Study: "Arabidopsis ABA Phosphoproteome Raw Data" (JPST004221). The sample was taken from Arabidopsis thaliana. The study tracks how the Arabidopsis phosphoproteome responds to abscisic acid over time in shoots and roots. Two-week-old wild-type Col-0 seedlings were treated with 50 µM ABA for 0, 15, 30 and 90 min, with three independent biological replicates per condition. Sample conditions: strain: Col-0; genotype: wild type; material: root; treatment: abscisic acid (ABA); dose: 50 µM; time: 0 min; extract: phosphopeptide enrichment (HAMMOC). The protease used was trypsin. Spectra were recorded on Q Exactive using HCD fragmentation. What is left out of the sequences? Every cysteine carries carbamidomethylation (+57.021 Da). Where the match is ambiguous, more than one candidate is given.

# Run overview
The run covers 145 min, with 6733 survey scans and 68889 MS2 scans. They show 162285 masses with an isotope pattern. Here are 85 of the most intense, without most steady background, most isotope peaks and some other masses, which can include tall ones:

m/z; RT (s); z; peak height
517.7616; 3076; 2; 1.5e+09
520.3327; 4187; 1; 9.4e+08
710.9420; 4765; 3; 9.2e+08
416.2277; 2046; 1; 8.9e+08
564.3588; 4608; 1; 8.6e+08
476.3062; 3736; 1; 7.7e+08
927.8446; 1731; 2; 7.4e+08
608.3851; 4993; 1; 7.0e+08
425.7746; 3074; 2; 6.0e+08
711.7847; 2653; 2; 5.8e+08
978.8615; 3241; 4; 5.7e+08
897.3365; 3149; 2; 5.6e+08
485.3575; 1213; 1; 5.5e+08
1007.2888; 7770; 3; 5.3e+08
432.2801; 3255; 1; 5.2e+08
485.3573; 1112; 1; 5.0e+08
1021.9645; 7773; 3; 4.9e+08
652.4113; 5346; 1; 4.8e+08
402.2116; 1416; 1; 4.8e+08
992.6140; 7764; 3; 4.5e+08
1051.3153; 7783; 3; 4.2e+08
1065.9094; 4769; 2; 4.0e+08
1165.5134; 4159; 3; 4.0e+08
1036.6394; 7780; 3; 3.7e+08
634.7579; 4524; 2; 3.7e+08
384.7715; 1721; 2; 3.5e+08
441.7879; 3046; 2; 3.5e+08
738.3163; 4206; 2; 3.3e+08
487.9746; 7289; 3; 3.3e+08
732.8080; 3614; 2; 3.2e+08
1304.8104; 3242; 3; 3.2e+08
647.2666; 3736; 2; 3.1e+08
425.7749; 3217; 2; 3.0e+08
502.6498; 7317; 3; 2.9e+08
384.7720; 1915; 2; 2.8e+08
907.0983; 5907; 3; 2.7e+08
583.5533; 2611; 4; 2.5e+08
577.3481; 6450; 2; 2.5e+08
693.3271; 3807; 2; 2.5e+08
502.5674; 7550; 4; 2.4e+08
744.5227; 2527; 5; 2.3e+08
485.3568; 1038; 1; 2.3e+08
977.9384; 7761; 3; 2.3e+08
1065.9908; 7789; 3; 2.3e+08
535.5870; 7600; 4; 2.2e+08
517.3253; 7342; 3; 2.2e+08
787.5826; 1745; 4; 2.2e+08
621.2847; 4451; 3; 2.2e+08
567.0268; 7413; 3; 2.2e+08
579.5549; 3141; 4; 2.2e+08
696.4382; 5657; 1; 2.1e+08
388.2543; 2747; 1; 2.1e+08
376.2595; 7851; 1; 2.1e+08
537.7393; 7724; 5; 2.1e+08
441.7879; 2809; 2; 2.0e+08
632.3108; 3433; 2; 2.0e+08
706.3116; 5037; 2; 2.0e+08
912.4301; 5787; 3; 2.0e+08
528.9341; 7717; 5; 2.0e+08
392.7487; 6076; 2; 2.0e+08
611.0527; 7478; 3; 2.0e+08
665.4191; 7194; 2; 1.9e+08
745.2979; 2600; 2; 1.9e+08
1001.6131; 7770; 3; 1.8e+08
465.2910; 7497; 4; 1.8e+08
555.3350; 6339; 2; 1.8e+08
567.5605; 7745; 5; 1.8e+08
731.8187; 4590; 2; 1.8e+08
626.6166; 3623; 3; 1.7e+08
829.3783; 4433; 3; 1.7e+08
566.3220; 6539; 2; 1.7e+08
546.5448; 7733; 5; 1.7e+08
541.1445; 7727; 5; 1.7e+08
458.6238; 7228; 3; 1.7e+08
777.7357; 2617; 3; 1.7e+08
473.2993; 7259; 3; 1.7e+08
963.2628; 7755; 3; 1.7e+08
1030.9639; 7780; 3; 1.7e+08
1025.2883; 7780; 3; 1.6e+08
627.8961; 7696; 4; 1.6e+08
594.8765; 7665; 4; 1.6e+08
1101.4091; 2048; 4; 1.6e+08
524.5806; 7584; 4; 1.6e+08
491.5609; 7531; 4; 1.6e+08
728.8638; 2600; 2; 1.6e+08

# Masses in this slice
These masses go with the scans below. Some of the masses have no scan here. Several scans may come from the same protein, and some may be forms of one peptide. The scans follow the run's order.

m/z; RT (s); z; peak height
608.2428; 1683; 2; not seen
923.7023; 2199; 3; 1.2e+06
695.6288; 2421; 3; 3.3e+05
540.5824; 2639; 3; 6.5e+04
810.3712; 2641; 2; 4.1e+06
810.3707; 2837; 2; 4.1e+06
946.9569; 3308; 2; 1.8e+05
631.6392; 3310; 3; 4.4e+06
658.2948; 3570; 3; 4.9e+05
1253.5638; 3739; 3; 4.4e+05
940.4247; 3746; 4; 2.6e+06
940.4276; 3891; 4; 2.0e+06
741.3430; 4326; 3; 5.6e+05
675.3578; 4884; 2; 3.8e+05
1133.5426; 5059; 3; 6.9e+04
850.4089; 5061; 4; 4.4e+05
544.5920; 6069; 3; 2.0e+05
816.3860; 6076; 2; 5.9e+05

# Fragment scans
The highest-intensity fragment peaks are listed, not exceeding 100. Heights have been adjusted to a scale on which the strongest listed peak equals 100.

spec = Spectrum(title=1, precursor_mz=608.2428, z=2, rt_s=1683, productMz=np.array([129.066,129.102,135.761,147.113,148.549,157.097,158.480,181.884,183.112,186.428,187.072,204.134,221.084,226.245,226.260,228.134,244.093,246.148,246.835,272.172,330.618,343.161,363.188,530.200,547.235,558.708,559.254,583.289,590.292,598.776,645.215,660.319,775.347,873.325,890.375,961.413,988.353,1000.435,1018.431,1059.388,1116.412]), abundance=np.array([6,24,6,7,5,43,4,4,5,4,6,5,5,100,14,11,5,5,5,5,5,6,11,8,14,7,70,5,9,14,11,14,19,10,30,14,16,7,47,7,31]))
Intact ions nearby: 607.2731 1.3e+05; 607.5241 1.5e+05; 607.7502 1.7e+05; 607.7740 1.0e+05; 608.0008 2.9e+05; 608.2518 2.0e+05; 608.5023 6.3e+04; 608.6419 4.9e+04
Best candidate: VGADDLS[+79.9663]DSEK (fairly high, 95%)
Protein: Translocase of chloroplast 159, chloroplastic (TOC159, O81283)
Labelled peaks: y1 (147.113) | y3 (363.188) | y5 (645.215) | y7 (873.325) | y8 (988.353) | y9 (1059.388) | y9++ (530.200) | y10 (1116.412) | y10++ (558.708) | b2 (157.097) | b3 (228.134) | b4 (343.161) | y5-H3PO4 (547.235) | y6-H3PO4 (660.319) | y7-H3PO4 (775.347) | y8-H3PO4 (890.375) | y9-H3PO4 (961.413) | y10-H3PO4 (1018.431) | a2 (129.102) | parent-H3PO4++ (559.254) | GA internal (129.066) | AD internal (187.072) | GAD internal (244.093)

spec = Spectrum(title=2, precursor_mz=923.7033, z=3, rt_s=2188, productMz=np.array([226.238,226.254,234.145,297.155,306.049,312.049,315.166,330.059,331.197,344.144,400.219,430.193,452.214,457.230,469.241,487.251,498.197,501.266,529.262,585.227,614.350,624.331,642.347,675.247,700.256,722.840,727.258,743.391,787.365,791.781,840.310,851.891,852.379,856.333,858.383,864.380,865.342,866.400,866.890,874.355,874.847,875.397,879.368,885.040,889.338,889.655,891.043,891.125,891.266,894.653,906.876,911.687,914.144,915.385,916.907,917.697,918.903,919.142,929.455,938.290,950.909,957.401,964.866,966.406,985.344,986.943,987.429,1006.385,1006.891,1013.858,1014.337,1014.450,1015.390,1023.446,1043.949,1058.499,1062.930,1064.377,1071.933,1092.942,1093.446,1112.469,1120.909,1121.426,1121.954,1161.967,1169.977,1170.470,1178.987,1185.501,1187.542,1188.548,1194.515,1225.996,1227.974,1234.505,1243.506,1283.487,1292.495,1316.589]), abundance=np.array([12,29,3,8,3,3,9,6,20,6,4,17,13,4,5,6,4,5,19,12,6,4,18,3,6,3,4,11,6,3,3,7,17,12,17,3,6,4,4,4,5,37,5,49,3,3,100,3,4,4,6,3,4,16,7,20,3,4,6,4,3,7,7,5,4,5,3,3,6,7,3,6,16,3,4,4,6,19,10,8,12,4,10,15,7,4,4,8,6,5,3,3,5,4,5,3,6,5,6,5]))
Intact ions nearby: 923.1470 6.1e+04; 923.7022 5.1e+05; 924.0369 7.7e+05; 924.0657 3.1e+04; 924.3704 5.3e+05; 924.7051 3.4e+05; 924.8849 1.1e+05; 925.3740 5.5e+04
Best candidate: GKEDVITGEEEEKEEES[+79.9663]ADSS[+79.9663]PSK (fairly high, 95%)
Protein: hypothetical protein (AT9943_LOCUS2294, A0A7G2DYD9)
Labelled peaks: y2 (234.145) | y3 (331.197) | y4 (498.197) | y5 (585.227) | y6 (700.256) | y8 (938.290) | y12++ (727.258) | y13++ (791.781) | y16++ (985.344) | y17++ (1013.858) | y18++ (1064.377) | y19++ (1120.909) | y20++ (1170.470) | y21++ (1227.974) | y22++ (1292.495) | b3 (315.166) | b4 (430.193) | b5 (529.262) | b6 (642.347) | b7 (743.391) | b9 (929.455) | b10 (1058.499) | b11 (1187.542) | b12 (1316.589) | b13++ (722.840) | b14++ (787.365) | b15++ (851.891) | b19++ (1092.942) | y4-H3PO4 (400.219) | y5-H3PO4 (487.251) | y8-H3PO4 (840.310) | y17-H3PO4++ (964.866) | y18-H3PO4++ (1015.390) | y19-H3PO4++ (1071.933) | y21-H3PO4++ (1178.987) | y22-H3PO4++ (1243.506) | y22-H2O++ (1283.487) | b3-H2O (297.155) | b6-H2O (624.331) | b17-H3PO4++ (950.909) | b19-H3PO4++ (1043.949) | a5 (501.266) | a6 (614.350) | parent-H3PO4+++ (891.043) | parent-H2O+++ (917.697) | EDV internal (344.144) | EDVI internal (457.230) | b19++ iso1 (1093.446) | b11 iso1 (1188.548)

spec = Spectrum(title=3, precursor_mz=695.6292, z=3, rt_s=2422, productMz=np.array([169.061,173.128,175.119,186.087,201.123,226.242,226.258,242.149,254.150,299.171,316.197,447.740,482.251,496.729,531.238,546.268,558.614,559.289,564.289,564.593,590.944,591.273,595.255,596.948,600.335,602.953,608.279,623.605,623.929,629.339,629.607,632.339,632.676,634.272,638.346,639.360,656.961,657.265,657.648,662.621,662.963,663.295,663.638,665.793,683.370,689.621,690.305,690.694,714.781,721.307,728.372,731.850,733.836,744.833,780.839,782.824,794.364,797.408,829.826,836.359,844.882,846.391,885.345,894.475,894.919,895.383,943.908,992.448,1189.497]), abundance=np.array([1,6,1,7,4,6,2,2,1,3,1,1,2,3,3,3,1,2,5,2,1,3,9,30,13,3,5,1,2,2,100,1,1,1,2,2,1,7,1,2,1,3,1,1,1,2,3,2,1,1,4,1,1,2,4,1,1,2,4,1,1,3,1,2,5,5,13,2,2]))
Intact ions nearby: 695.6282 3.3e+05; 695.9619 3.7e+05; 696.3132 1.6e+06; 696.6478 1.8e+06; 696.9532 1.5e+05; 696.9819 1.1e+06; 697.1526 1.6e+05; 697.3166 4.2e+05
Best candidate: ANLQTEDPGS[+79.9663]PVS[+79.9663]PKNDR (high, 99%)
Protein: PWWP domain-containing protein 2 (PDP2, Q9SF36)
Labelled peaks: y1 (175.119) | y5 (629.339) | y8 (992.448) | y8++ (496.729) | y11++ (657.265) | y12++ (714.781) | y14++ (829.826) | b2 (186.087) | b3 (299.171) | y8-H3PO4 (894.475) | y8-H3PO4++ (447.740) | y9-H3PO4++ (531.238) | y11-H3PO4++ (608.279) | y12-H3PO4++ (665.793) | y14-H3PO4++ (780.839) | y15-NH3++ (885.345) | b2-NH3 (169.061) | parent-H3PO4+++ (662.963) | parent-H2O+++ (689.621) | parent-H3PO4+++ iso1 (663.295)

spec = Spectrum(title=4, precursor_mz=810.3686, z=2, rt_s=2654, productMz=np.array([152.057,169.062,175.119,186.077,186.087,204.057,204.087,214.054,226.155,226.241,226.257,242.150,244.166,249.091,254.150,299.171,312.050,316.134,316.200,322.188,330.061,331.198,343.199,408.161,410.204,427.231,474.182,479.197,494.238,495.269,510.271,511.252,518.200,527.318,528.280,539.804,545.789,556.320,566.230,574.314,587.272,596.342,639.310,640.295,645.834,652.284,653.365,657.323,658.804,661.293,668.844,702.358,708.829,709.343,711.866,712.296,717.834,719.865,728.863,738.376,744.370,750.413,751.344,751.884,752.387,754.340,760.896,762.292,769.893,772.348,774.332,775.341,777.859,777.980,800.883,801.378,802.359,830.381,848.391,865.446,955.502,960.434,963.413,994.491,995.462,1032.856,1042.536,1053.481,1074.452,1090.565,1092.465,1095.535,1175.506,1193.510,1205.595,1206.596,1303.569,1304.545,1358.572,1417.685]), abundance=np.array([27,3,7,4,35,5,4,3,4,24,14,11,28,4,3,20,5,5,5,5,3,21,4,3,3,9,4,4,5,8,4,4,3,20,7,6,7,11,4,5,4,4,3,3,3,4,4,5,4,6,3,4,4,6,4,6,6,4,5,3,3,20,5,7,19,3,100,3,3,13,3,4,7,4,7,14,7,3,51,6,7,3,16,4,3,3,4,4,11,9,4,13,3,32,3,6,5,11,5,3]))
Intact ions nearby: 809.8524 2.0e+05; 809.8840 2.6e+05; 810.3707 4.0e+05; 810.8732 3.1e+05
Against scan 3, the neutral mass is about 465.14 Da lighter. Recurring here: that scan's b2 and b3. Moved by the same mass: that scan's y8 to 527.318 (y5 here).
Best candidate: ANLQTEDPGS[+79.9663]PVSPK (high, 99%)
Protein: PWWP domain-containing protein 2 (PDP2, Q9SF36)
Labelled peaks: y2 (244.166) | y3 (331.198) | y5 (527.318) | y7 (751.344) | y8 (848.391) | y9 (963.413) | y10 (1092.465) | y11 (1193.510) | y12++ (661.293) | y13++ (717.834) | b2 (186.087) | b3 (299.171) | b4 (427.231) | b5 (528.280) | b6 (657.323) | b7 (772.348) | y2-H2O (226.155) | y6-H3PO4 (596.342) | y7-H3PO4 (653.365) | y8-H3PO4 (750.413) | y8-H2O (830.381) | y9-H3PO4 (865.446) | y10-H3PO4 (994.491) | y10-H2O (1074.452) | y11-H3PO4 (1095.535) | y11-H2O (1175.506) | y12-H2O (1303.569) | y12-NH3 (1304.545) | y12-H2O++ (652.284) | y13-H3PO4++ (668.844) | y13-H2O++ (708.829) | b2-NH3 (169.062) | b4-NH3 (410.204) | b5-H2O (510.271) | b5-NH3 (511.252) | b6-H2O (639.310) | b6-NH3 (640.295) | b7-H2O (754.340) | b13-H2O (1358.572) | LQ internal (242.150) | LQT internal (343.199) | QTED internal (474.182) | PGS[+79.9663]PV internal (518.200)

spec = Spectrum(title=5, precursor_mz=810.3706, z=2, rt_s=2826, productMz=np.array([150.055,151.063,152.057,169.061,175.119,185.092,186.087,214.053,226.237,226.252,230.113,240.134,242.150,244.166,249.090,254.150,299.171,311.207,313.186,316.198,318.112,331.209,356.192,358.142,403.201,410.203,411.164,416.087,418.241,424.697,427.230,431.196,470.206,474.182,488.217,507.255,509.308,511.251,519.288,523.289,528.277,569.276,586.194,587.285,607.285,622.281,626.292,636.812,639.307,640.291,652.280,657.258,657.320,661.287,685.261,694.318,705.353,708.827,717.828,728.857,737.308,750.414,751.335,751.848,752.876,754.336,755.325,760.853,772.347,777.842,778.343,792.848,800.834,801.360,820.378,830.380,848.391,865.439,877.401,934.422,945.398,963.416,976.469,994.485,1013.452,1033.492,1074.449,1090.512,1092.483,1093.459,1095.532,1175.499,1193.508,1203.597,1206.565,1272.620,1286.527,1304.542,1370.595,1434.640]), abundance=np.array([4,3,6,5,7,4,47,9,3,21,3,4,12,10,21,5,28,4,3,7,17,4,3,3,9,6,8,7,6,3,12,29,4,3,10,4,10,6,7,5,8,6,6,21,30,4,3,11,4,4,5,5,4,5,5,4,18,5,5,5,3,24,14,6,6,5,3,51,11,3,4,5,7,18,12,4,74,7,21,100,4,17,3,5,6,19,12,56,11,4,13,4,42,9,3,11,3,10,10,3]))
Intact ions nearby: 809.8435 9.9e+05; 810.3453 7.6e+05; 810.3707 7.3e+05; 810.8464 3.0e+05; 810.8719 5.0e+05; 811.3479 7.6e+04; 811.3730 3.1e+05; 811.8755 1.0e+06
The same precursor as scan 4, but 3 min later. A modification may sit on another residue here, which would move the fragments between the two sites. Recurring here: that scan's b7, y2, y7, y8, y9, y11, y12++ and y13++.
Best candidate: ANLQTEDPGSPVS[+79.9663]PK (high, 99%)
Protein: PWWP domain-containing protein 2 (PDP2, Q9SF36)
Labelled peaks: y2 (244.166) | y3 (411.164) | y5 (607.285) | y6 (694.318) | y7 (751.335) | y8 (848.391) | y8++ (424.697) | y9 (963.416) | y11 (1193.508) | y12++ (661.287) | y13 (1434.640) | y13++ (717.828) | b2 (186.087) | b3 (299.171) | b4 (427.230) | b5 (528.277) | b6 (657.320) | b7 (772.347) | b10 (1013.452) | y3-H3PO4 (313.186) | y5-H3PO4 (509.308) | y8-H3PO4 (750.414) | y8-H2O (830.380) | y9-H3PO4 (865.439) | y10-H3PO4 (994.485) | y10-H2O (1074.449) | y11-H3PO4 (1095.532) | y11-H2O (1175.499) | y12-NH3 (1304.542) | y12-H2O++ (652.280) | y13-H2O++ (708.827) | b2-NH3 (169.061) | b4-NH3 (410.203) | b5-NH3 (511.251) | b6-H2O (639.307) | b6-NH3 (640.291) | b7-H2O (754.336) | b7-NH3 (755.325) | parent-H2O++ (801.360) | SP internal (185.092) | QT internal (230.113) | LQ internal (242.150) | NLQ internal (356.192) | QTED internal (474.182)

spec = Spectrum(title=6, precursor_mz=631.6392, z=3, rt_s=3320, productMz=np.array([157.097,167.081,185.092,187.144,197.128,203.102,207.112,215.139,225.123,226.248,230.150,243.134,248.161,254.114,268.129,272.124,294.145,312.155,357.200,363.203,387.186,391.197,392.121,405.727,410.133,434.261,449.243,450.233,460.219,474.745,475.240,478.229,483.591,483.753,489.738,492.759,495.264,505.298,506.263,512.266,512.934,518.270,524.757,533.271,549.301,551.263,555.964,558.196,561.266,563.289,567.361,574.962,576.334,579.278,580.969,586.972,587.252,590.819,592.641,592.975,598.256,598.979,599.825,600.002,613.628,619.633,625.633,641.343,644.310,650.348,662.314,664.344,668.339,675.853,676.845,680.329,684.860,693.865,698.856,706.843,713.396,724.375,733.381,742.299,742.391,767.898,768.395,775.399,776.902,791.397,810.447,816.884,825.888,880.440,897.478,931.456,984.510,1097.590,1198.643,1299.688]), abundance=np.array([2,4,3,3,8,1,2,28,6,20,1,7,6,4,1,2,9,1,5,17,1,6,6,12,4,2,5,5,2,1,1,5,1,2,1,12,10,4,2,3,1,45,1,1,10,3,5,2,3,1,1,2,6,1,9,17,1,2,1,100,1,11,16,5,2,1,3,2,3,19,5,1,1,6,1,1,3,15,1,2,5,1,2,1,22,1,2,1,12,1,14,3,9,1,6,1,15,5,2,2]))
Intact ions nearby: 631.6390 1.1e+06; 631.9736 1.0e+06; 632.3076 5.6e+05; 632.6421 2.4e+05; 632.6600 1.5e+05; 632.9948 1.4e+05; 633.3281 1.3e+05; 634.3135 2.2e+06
Best candidate: EIS[+79.9663]PSTTLSSPHAASVTK (high, 99%)
Protein: PWWP domain-containing protein 2 (PDP2, Q9SF36)
Labelled peaks: y2 (248.161) | y4 (434.261) | y5 (505.298) | y6 (576.334) | y7 (713.396) | y7++ (357.200) | y8 (810.447) | y8++ (405.727) | y9 (897.478) | y9++ (449.243) | y10 (984.510) | y10++ (492.759) | y11 (1097.590) | y11++ (549.301) | y12 (1198.643) | y12++ (599.825) | y13 (1299.688) | y13++ (650.348) | y14++ (693.865) | y15++ (742.391) | y15+++ (495.264) | y16++ (825.888) | b2 (243.134) | b3 (410.133) | y2-H2O (230.150) | y10-H2O++ (483.753) | y12-H2O++ (590.819) | y13-H2O++ (641.343) | y14-H2O++ (684.860) | y15-H2O++ (733.381) | y16-H3PO4++ (776.902) | y16-H2O++ (816.884) | b2-H2O (225.123) | b3-H3PO4 (312.155) | b3-H2O (392.121) | a2 (215.139) | parent-H3PO4+++ (598.979) | parent-H2O+++ (625.633) | PS-CO internal (157.097) | PS-H2O internal (167.081) | PS internal (185.092) | TT internal (203.102) | SSP-H2O internal (254.114) | SSP internal (272.124) | PSTT internal (387.186) | PHAASV internal (563.289)

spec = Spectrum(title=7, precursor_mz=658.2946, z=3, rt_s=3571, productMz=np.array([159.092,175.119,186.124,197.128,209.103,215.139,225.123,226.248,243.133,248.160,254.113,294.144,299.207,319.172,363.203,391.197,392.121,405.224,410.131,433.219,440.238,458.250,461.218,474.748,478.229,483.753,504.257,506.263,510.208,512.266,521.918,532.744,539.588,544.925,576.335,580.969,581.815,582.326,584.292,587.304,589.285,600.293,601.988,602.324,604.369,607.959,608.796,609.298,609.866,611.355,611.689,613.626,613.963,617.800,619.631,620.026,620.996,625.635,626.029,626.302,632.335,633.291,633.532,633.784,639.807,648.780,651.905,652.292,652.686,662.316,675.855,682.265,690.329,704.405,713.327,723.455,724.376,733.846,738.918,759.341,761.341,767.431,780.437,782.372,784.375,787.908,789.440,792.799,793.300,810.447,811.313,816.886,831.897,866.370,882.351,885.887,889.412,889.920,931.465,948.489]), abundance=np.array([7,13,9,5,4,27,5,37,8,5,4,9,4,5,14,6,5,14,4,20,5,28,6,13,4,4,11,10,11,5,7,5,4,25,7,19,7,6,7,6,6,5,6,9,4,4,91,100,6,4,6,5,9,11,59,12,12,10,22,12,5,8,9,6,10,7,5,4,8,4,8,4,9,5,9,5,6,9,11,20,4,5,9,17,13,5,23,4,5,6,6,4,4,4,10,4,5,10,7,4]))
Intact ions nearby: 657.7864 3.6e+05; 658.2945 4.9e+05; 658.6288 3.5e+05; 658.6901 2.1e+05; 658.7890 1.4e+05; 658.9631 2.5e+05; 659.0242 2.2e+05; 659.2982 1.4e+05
Compared with scan 6, this peptide measures about 79.97 Da heavier. Recurring here: that scan's b2, b3, y2, y6 and y8. Shifted by that mass, divided by the ion's charge: that scan's y10++ to 532.744, y11++ to 589.285, y12++ to 639.807, y13++ to 690.329, y14++ to 733.846.
Best candidate: EIS[+79.9663]PSTTLSS[+79.9663]PHAASVTK (fairly high, 85%); EIS[+79.9663]PSTTLS[+79.9663]SPHAASVTK (very low, 5%)
The site of the modification is ambiguous.
Protein: PWWP domain-containing protein 2 (PDP2, Q9SF36)
Labelled peaks under the best match: y2 (248.160) | y6 (576.335) | y8 (810.447) | y10++ (532.744) | y11++ (589.285) | y12++ (639.807) | y13++ (690.329) | y14++ (733.846) | y15++ (782.372) | y15+++ (521.918) | b2 (243.133) | b3 (410.131) | y9-H3PO4++ (440.238) | y10-H3PO4++ (483.753) | y16-H3PO4++ (816.886) | b2-H2O (225.123) | b3-H2O (392.121) | a2 (215.139) | parent-H3PO4+++ (625.635) | parent-H2O+++ (652.292)

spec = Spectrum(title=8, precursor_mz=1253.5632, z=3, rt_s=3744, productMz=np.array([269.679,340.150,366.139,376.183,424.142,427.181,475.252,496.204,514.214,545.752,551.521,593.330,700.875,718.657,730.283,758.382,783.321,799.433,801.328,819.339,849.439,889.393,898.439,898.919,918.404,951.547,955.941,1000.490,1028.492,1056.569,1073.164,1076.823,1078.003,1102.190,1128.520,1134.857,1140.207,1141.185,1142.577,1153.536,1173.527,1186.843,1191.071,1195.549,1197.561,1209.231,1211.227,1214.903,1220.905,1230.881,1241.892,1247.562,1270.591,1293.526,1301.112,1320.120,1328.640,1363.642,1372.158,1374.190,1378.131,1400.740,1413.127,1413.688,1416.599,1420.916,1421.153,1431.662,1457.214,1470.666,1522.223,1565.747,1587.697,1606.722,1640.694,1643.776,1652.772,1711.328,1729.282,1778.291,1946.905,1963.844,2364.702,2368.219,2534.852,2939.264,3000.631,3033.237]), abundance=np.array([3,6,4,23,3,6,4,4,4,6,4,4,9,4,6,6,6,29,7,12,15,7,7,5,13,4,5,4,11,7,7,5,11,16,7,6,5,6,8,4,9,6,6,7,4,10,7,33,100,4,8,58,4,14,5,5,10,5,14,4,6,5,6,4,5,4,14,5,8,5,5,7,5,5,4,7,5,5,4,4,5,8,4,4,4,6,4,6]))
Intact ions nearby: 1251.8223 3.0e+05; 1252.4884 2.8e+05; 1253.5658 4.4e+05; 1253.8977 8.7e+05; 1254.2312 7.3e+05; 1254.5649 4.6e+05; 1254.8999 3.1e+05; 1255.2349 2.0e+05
Best candidate: ELDSSSEAVSGNSDKVGADDLS[+79.9663]DSEKEKPNLVGDGK (fairly high, 90%)
Protein: Translocase of chloroplast 159, chloroplastic (TOC159, O81283)
Labelled peaks: y4 (376.183) | y5 (475.252) | y8 (799.433) | y10 (1056.569) | y13 (1400.740) | y13++ (700.875) | y14++ (758.382) | y16++ (898.439) | y17++ (955.941) | y22++ (1191.071) | y27++ (1421.153) | y28++ (1470.666) | b8 (819.339) | b9 (918.404) | b20 (1963.844) | b27++ (1416.599) | b34++ (1778.291) | y16-H3PO4++ (849.439) | y20-H3PO4++ (1028.492) | y26-H3PO4++ (1328.640) | y27-H3PO4++ (1372.158) | y29-H3PO4++ (1457.214) | b3-H2O (340.150) | b4-H2O (427.181) | b5-H2O (514.214) | b7-H2O (730.283) | b8-H2O (801.328) | b16-H2O (1587.697) | b28-H3PO4++ (1431.662) | b34-H3PO4++ (1729.282) | parent-H3PO4+++ (1220.905) | parent-H2O+++ (1247.562)

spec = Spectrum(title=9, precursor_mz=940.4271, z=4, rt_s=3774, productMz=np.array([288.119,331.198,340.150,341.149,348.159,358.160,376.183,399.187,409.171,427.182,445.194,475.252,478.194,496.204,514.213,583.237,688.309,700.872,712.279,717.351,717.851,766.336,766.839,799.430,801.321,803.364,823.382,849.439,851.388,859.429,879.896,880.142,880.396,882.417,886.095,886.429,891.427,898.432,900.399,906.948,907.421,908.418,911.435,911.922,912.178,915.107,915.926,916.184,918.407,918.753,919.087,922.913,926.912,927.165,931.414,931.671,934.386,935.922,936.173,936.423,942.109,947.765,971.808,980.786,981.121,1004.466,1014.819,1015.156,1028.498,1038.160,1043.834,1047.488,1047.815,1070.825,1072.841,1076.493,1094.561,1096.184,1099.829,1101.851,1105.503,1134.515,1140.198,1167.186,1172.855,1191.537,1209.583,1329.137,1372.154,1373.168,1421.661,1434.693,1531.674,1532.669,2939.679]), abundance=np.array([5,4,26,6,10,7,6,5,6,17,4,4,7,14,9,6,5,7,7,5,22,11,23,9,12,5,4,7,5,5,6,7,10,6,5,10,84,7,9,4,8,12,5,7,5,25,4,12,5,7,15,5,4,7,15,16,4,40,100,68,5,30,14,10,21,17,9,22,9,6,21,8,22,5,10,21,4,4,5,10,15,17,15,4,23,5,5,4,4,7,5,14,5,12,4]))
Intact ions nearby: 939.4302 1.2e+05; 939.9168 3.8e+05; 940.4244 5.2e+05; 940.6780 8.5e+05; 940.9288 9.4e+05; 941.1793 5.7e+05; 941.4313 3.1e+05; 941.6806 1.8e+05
The same neutral mass as scan 8, in a different charge state. Shared peaks include that scan's b9, y4, y5, y8, y13++ and y16++.
Best candidate: ELDSSSEAVSGNSDKVGADDLS[+79.9663]DSEKEKPNLVGDGK (fairly high, 85%); other (very low, 15%)
Protein: Translocase of chloroplast 159, chloroplastic (TOC159, O81283)
Labelled peaks: y4 (376.183) | y5 (475.252) | y8 (799.430) | y13++ (700.872) | y16++ (898.432) | y26+++ (918.753) | y27+++ (947.765) | y28+++ (980.786) | y29+++ (1004.466) | y30+++ (1047.488) | y31+++ (1076.493) | y32+++ (1105.503) | y33+++ (1134.515) | y34+++ (1172.855) | y34++++ (879.896) | b3 (358.160) | b4 (445.194) | b9 (918.407) | b16++ (803.364) | y16-H3PO4++ (849.439) | y17-H3PO4++ (906.948) | y20-H3PO4++ (1028.498) | y27-H3PO4++ (1372.154) | b3-H2O (340.150) | b4-H2O (427.182) | b5-H2O (514.213) | b8-H2O (801.321) | b9-H2O (900.399) | parent-H3PO4++++ (915.926) | parent-H2O++++ (935.922) | parent-NH3++++ (936.173) | SEA internal (288.119) | y34++++ iso1 (880.142) | y34++++ iso2 (880.396) | parent-H3PO4++++ iso1 (916.184) | y26+++ iso1 (919.087) | parent-NH3++++ iso1 (936.423) | y28+++ iso1 (981.121) | y30+++ iso1 (1047.815)

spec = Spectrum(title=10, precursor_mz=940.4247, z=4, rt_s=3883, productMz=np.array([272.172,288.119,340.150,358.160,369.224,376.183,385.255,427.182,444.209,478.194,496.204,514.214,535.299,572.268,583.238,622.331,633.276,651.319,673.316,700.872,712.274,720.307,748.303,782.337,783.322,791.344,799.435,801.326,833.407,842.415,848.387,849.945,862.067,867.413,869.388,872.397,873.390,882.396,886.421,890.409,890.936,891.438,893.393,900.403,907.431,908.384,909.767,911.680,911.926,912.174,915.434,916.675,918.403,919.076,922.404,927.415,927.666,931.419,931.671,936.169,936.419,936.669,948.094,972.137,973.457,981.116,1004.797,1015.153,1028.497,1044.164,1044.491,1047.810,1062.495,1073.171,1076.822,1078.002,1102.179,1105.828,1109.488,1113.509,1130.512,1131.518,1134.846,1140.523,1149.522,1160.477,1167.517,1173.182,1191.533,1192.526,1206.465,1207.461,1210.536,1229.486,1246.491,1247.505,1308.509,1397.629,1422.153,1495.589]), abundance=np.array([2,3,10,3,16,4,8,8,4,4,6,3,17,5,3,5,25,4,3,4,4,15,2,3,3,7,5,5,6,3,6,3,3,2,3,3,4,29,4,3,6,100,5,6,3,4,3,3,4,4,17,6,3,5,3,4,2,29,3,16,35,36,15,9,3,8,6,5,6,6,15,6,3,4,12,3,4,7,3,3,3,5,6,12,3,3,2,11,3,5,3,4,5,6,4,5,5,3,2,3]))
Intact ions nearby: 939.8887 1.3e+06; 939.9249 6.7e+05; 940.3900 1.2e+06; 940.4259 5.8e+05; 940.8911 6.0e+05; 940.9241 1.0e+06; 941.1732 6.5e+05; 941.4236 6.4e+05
Best candidate: ELDSSSEAVSGNSDKVGADDLS[+79.9663]DSEKEKPNLVGDGK (low, 40%); ELDSSSEAVSGNS[+79.9663]DKVGADDLSDSEKEKPNLVGDGK (very low, 10%); ELDSSSEAVS[+79.9663]GNSDKVGADDLSDSEKEKPNLVGDGK (very low, 5%); other (low, 45%)
The site of the modification is ambiguous.
Protein: Translocase of chloroplast 159, chloroplastic (TOC159, O81283), if the peptide is right
Labelled peaks under the best match: y4 (376.183) | y8 (799.435) | y13++ (700.872) | y35+++ (1210.536) | b3 (358.160) | b7 (748.303) | b9 (918.403) | y20-H3PO4++ (1028.497) | b3-H2O (340.150) | b4-H2O (427.182) | b5-H2O (514.214) | b8-H2O (801.326) | b9-H2O (900.403) | a7 (720.307) | a9 (890.409) | parent-NH3++++ (936.169) | parent-NH3++++ iso1 (936.419) | parent-NH3++++ iso2 (936.669)

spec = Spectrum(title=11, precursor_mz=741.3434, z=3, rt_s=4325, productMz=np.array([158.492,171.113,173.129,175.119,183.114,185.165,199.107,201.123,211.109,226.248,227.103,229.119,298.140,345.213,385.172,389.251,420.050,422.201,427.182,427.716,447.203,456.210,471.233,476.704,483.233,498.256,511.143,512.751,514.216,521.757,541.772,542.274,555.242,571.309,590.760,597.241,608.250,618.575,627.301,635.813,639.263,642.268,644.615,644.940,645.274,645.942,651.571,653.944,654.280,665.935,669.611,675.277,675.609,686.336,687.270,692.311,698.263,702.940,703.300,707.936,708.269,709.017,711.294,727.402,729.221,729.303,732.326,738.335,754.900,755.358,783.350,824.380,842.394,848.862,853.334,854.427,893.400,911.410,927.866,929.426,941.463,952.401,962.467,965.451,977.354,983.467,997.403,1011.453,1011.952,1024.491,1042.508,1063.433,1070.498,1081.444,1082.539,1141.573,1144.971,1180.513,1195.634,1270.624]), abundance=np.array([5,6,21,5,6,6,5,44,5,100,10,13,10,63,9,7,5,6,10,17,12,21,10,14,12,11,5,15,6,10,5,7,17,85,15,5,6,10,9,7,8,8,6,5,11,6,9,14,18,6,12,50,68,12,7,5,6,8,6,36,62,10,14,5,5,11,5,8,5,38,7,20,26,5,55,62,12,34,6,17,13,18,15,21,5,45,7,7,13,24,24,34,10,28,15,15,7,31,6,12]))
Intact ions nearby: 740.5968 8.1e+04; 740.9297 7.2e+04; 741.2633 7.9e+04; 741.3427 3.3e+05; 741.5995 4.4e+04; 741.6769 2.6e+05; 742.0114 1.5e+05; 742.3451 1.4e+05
Best candidate: ISPAEEQSSLVEVS[+79.9663]DPEPTK (high, 99%)
Protein: PWWP domain-containing protein 2 (PDP2, Q9SF36)
Labelled peaks: y3 (345.213) | y5 (571.309) | y6 (686.336) | y7 (853.334) | y8 (952.401) | y8++ (476.704) | y9 (1081.444) | y10 (1180.513) | y10++ (590.760) | y18++ (1011.453) | b2 (201.123) | b5 (498.256) | b6 (627.301) | b7 (755.358) | b8 (842.394) | b9 (929.426) | b10 (1042.508) | b11 (1141.573) | b12 (1270.624) | y4-NH3++ (229.119) | y8-H3PO4 (854.427) | y8-H3PO4++ (427.716) | y9-H3PO4 (983.467) | y9-H2O (1063.433) | y10-H3PO4 (1082.539) | y10-H3PO4++ (541.772) | y18-H3PO4++ (962.467) | b2-H2O (183.114) | b7-NH3 (738.335) | b8-H2O (824.380) | b9-H2O (911.410) | b10-H2O (1024.491) | a2 (173.129) | PT-CO internal (171.113) | PT internal (199.107) | PE internal (227.103) | PAE internal (298.140) | SPAE internal (385.172) | PAEE internal (427.182) | EVS[+79.9663]D internal (511.143) | PAEEQ internal (555.242) | y10-H3PO4++ iso1 (542.274) | y18++ iso1 (1011.952)

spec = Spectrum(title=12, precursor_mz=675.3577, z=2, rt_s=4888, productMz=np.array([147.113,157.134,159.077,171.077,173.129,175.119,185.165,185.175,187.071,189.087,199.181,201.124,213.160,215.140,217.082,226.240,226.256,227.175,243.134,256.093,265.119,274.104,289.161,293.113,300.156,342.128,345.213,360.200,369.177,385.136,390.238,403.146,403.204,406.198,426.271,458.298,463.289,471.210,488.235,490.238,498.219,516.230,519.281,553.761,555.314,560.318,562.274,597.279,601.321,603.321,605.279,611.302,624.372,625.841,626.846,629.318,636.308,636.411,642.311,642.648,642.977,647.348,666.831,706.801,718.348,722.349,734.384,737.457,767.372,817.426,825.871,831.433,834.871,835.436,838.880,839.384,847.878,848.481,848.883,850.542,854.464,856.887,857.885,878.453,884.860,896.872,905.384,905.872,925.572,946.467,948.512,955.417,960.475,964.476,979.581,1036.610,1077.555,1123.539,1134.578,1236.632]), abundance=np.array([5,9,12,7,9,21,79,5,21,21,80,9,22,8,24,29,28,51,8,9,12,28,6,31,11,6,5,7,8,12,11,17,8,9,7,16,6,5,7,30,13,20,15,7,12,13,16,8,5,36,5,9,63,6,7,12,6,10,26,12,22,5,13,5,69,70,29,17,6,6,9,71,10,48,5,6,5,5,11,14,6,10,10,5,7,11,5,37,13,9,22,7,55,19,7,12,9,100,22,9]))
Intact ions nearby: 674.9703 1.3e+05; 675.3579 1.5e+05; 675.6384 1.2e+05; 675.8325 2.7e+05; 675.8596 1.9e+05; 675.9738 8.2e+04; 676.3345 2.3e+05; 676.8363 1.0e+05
Best candidate: LLYELDLSNNR (high, 99%)
Protein: Leucine-rich repeat extensin-like protein 1 (LRX1, O65375)
Labelled peaks: y1 (175.119) | y2 (289.161) | y3 (403.204) | y4 (490.238) | y5 (603.321) | y6 (718.348) | y7 (831.433) | y8 (960.475) | y9 (1123.539) | y9++ (562.274) | y10 (1236.632) | b2 (227.175) | b3 (390.238) | b4 (519.281) | y9-NH3++ (553.761) | a2 (199.181) | LYE internal (406.198)

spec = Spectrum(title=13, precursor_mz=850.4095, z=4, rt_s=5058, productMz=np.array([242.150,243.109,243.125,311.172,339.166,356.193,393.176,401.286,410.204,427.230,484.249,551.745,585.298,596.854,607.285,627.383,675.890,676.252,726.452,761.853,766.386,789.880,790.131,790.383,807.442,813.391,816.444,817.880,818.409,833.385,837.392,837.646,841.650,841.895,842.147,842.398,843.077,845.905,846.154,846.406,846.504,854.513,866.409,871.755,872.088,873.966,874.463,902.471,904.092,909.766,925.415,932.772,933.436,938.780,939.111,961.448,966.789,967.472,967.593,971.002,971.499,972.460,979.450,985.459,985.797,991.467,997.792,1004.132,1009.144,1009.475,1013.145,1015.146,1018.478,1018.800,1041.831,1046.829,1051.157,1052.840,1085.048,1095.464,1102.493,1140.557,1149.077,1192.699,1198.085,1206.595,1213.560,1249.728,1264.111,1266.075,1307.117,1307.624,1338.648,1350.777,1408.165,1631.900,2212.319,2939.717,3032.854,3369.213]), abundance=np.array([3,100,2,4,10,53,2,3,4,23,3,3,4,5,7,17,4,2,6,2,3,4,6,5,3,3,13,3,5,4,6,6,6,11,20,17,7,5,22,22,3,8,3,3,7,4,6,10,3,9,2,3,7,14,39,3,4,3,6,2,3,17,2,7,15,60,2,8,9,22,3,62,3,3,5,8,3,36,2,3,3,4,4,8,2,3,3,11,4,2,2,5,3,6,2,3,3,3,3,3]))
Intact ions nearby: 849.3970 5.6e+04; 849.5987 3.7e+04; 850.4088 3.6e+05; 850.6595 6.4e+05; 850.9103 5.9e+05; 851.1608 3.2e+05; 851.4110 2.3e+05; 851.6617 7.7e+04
Best candidate: NQLAGTSNSNDQNNHGN[+0.9840]GSHTGPQLQVPELLR (high, 99%)
Protein: hypothetical protein (AT9943_LOCUS2294, A0A7G2DYD9)
Labelled peaks: y3 (401.286) | y5 (627.383) | y6 (726.452) | y7 (854.513) | y8 (967.593) | y10 (1192.699) | y10++ (596.854) | y11 (1249.728) | y12 (1350.777) | y12++ (675.890) | y15 (1631.900) | y15++ (816.444) | y16++ (873.966) | y17++ (902.471) | y18++ (971.002) | y20++ (1085.048) | y21++ (1149.077) | y21+++ (766.386) | y22++ (1206.595) | y24++ (1307.117) | y24+++ (871.755) | y25+++ (909.766) | y26+++ (938.780) | y27+++ (972.460) | y28+++ (991.467) | y29+++ (1015.146) | y30+++ (1052.840) | y30++++ (789.880) | b2 (243.109) | b3 (356.193) | b4 (427.230) | b5 (484.249) | b6 (585.298) | y15-H2O++ (807.442) | y21-NH3++ (1140.557) | y22-NH3++ (1198.085) | b3-NH3 (339.166) | b4-NH3 (410.204) | parent-H2O++++ (845.905) | parent-NH3++++ (846.154) | QL internal (242.150) | y30++++ iso1 (790.131) | y30++++ iso2 (790.383) | parent-NH3++++ iso1 (846.406) | y24+++ iso1 (872.088) | y16++ iso1 (874.463) | y26+++ iso1 (939.111) | y18++ iso1 (971.499) | y24++ iso1 (1307.624)

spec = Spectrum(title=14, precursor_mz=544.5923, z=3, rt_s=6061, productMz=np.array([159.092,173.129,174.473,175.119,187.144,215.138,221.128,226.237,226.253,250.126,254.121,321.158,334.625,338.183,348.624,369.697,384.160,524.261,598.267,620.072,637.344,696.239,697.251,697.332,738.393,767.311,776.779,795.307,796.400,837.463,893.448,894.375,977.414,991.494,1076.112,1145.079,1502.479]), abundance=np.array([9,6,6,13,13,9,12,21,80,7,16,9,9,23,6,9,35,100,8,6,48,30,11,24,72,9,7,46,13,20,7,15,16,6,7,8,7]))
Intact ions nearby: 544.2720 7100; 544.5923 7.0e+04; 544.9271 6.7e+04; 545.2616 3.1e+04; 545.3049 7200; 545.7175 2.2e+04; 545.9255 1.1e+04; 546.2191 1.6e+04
Best candidate: TFT[+79.9663]HEVVTLWYR (medium, 65%); T[+79.9663]FTHEVVTLWYR (very low, 30%)
The site of the modification is ambiguous.
Protein: Cyclin-dependent kinase A-1 (CDKA-1, P24100)
Labelled peaks under the best match: y1 (175.119) | y2 (338.183) | y3 (524.261) | y4 (637.344) | y5 (738.393) | y5++ (369.697) | y6 (837.463) | b5 (696.239) | b5++ (348.624) | b6 (795.307) | b7 (894.375) | y2-NH3 (321.158) | y3-NH3++ (254.121) | b5-H3PO4 (598.267) | b6-H3PO4 (697.332) | b7-H3PO4 (796.400) | b8-H2O (977.414) | a2 (221.128) | a6 (767.311) | TL-CO internal (187.144) | TL internal (215.138) | immonium W (159.092)

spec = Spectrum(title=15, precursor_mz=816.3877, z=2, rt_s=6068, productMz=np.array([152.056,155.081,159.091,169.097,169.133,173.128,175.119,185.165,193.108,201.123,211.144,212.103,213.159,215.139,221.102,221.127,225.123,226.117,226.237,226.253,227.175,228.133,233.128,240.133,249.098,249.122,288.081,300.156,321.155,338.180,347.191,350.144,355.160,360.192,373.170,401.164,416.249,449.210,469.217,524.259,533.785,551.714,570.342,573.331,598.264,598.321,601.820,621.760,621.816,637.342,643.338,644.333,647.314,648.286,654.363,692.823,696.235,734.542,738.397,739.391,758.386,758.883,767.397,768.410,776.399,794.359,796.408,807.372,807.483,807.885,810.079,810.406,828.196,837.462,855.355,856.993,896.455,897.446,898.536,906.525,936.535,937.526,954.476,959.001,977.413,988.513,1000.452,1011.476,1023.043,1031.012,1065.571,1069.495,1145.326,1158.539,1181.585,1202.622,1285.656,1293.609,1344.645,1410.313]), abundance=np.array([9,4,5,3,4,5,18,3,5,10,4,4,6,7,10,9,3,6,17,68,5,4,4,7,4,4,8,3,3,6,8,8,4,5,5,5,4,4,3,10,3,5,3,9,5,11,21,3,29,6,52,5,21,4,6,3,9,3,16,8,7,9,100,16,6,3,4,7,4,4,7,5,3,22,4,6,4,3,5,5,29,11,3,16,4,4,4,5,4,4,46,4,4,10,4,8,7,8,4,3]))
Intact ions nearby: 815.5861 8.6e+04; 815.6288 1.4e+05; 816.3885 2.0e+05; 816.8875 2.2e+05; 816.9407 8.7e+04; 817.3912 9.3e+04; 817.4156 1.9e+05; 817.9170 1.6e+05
Best candidate: TFT[+79.9663]HEVVTLWYR (high, 98%)
Protein: Cyclin-dependent kinase A-1 (CDKA-1, P24100)
Labelled peaks: y1 (175.119) | y2 (338.180) | y3 (524.259) | y4 (637.342) | y5 (738.397) | y6 (837.462) | y7 (936.535) | y8 (1065.571) | y9 (1202.622) | y9++ (601.820) | b2 (249.122) | b5 (696.235) | y2-NH3 (321.155) | y10-H3PO4 (1285.656) | y10-H3PO4++ (643.338) | b4-H3PO4 (469.217) | b5-H3PO4 (598.264) | b7-H3PO4 (796.408) | b8-H3PO4 (897.446) | b8-H2O (977.413) | a2 (221.127) | parent-H3PO4++ (767.397) | parent-H2O++ (807.372) | parent-NH3++ (807.885) | VT-CO internal (173.128) | VT internal (201.123) | TL internal (215.139) | immonium W (159.091)

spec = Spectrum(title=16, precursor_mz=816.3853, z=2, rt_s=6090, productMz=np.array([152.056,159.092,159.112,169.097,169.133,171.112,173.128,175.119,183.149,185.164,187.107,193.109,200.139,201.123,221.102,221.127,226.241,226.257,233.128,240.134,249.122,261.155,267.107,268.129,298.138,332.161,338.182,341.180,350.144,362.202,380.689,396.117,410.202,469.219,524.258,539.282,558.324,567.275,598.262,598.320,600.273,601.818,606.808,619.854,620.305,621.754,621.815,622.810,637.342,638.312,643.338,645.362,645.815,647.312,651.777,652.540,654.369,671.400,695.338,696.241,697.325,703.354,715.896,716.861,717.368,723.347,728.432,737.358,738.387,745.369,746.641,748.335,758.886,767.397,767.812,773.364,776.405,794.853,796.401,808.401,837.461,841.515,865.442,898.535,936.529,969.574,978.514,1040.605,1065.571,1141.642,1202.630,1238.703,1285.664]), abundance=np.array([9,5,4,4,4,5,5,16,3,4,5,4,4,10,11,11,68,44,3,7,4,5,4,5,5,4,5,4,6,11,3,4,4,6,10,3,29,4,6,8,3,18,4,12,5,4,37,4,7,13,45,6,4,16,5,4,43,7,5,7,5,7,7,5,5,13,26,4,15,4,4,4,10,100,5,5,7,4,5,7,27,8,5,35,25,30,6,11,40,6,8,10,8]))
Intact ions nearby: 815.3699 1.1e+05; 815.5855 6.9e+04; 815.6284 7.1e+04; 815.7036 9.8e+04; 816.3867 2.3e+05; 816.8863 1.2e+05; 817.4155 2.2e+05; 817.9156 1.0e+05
Same precursor as scan 15 and at about the same time. The peaks in common include that scan's y3, y4, y5, y6, y7, y8, y9 and y9++.
Best candidate: TFT[+79.9663]HEVVTLWYR (high, 99%)
Protein: Cyclin-dependent kinase A-1 (CDKA-1, P24100)
Labelled peaks: y1 (175.119) | y2 (338.182) | y3 (524.258) | y4 (637.342) | y5 (738.387) | y6 (837.461) | y7 (936.529) | y8 (1065.571) | y9 (1202.630) | y9++ (601.818) | b2 (249.122) | b5 (696.241) | y10-H3PO4 (1285.664) | y10-H3PO4++ (643.338) | b3-H3PO4 (332.161) | b4-H3PO4 (469.219) | b5-H3PO4 (598.262) | b6-H3PO4 (697.325) | b7-H3PO4 (796.401) | a2 (221.127) | parent-H3PO4++ (767.397) | immonium W (159.092)

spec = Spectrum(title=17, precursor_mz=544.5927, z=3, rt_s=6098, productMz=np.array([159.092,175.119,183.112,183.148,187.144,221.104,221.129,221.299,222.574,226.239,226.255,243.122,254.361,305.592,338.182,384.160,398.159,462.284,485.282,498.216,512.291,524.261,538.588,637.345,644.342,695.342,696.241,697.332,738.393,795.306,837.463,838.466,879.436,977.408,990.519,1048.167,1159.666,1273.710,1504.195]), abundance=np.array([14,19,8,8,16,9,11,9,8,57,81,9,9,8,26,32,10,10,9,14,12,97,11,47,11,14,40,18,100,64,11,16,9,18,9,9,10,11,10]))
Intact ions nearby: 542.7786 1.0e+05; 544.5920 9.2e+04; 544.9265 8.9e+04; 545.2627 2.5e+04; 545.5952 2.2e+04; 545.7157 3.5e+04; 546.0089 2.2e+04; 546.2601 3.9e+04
Same neutral mass as scan 16, in a different charge state and at about the same time. Recurring here: scan 16's b5, y1, y2, y3, y4, y5 and y6.
Best candidate: TFT[+79.9663]HEVVTLWYR (medium, 65%); T[+79.9663]FTHEVVTLWYR (very low, 25%); AY[+79.9663]THEIVTLWYR (very low, 5%)
Protein: Cyclin-dependent kinase A-1 (CDKA-1, P24100)
Labelled peaks under the best match: y1 (175.119) | y2 (338.182) | y3 (524.261) | y4 (637.345) | y5 (738.393) | y6 (837.463) | b5 (696.241) | b6 (795.306) | b6++ (398.159) | b8++ (498.216) | b6-H3PO4 (697.332) | b8-H2O (977.408) | a2 (221.129) | parent-H2O+++ (538.588) | immonium W (159.092)

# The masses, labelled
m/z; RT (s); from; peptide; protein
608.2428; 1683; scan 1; VGADDLS[+79.9663]DSEK; TOC159
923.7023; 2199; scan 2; GKEDVITGEEEEKEEES[+79.9663]ADSS[+79.9663]PSK; hypothetical protein (A0A7G2DYD9)
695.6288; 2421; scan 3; ANLQTEDPGS[+79.9663]PVS[+79.9663]PKNDR; PDP2
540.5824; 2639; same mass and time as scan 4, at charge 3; ANLQTEDPGS[+79.9663]PVSPK; PDP2
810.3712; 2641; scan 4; ANLQTEDPGS[+79.9663]PVSPK; PDP2
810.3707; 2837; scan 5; ANLQTEDPGSPVS[+79.9663]PK; PDP2
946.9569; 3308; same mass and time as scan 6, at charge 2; EIS[+79.9663]PSTTLSSPHAASVTK; PDP2
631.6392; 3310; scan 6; EIS[+79.9663]PSTTLSSPHAASVTK; PDP2
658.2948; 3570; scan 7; EIS[+79.9663]PSTTLSS[+79.9663]PHAASVTK (site uncertain); PDP2
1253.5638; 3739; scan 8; ELDSSSEAVSGNSDKVGADDLS[+79.9663]DSEKEKPNLVGDGK; TOC159
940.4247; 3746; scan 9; ELDSSSEAVSGNSDKVGADDLS[+79.9663]DSEKEKPNLVGDGK; TOC159
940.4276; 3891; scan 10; ELDSSSEAVSGNSDKVGADDLS[+79.9663]DSEKEKPNLVGDGK (only a guess); TOC159, if the peptide is right
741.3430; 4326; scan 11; ISPAEEQSSLVEVS[+79.9663]DPEPTK; PDP2
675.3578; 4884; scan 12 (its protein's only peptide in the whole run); LLYELDLSNNR; LRX1 (rests on one peptide)
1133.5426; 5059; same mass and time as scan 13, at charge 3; NQLAGTSNSNDQNNHGN[+0.9840]GSHTGPQLQVPELLR; hypothetical protein (A0A7G2DYD9)
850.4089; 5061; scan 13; NQLAGTSNSNDQNNHGN[+0.9840]GSHTGPQLQVPELLR; hypothetical protein (A0A7G2DYD9)
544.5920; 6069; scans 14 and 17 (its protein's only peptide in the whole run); TFT[+79.9663]HEVVTLWYR (site uncertain); CDKA-1 (rests on one peptide)
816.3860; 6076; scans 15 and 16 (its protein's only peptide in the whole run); TFT[+79.9663]HEVVTLWYR; CDKA-1 (rests on one peptide)

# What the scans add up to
- Scans 1, 8 and 9: 2 peptides of Translocase of chloroplast 159, chloroplastic (TOC159, O81283). These scans cover residues 50-85 of its 1503 residues. Scan 10 may belong here too.
- Scans 2 and 13: 2 peptides of hypothetical protein (AT9943_LOCUS2294, A0A7G2DYD9). These scans cover residues 55-78 and 161-192 of its 200 residues.
- Scans 3, 4, 5, 6, 7 and 11: 4 peptides of PWWP domain-containing protein 2 (PDP2, Q9SF36). These scans cover residues 395-414, 513-530 and 604-621 of its 726 residues.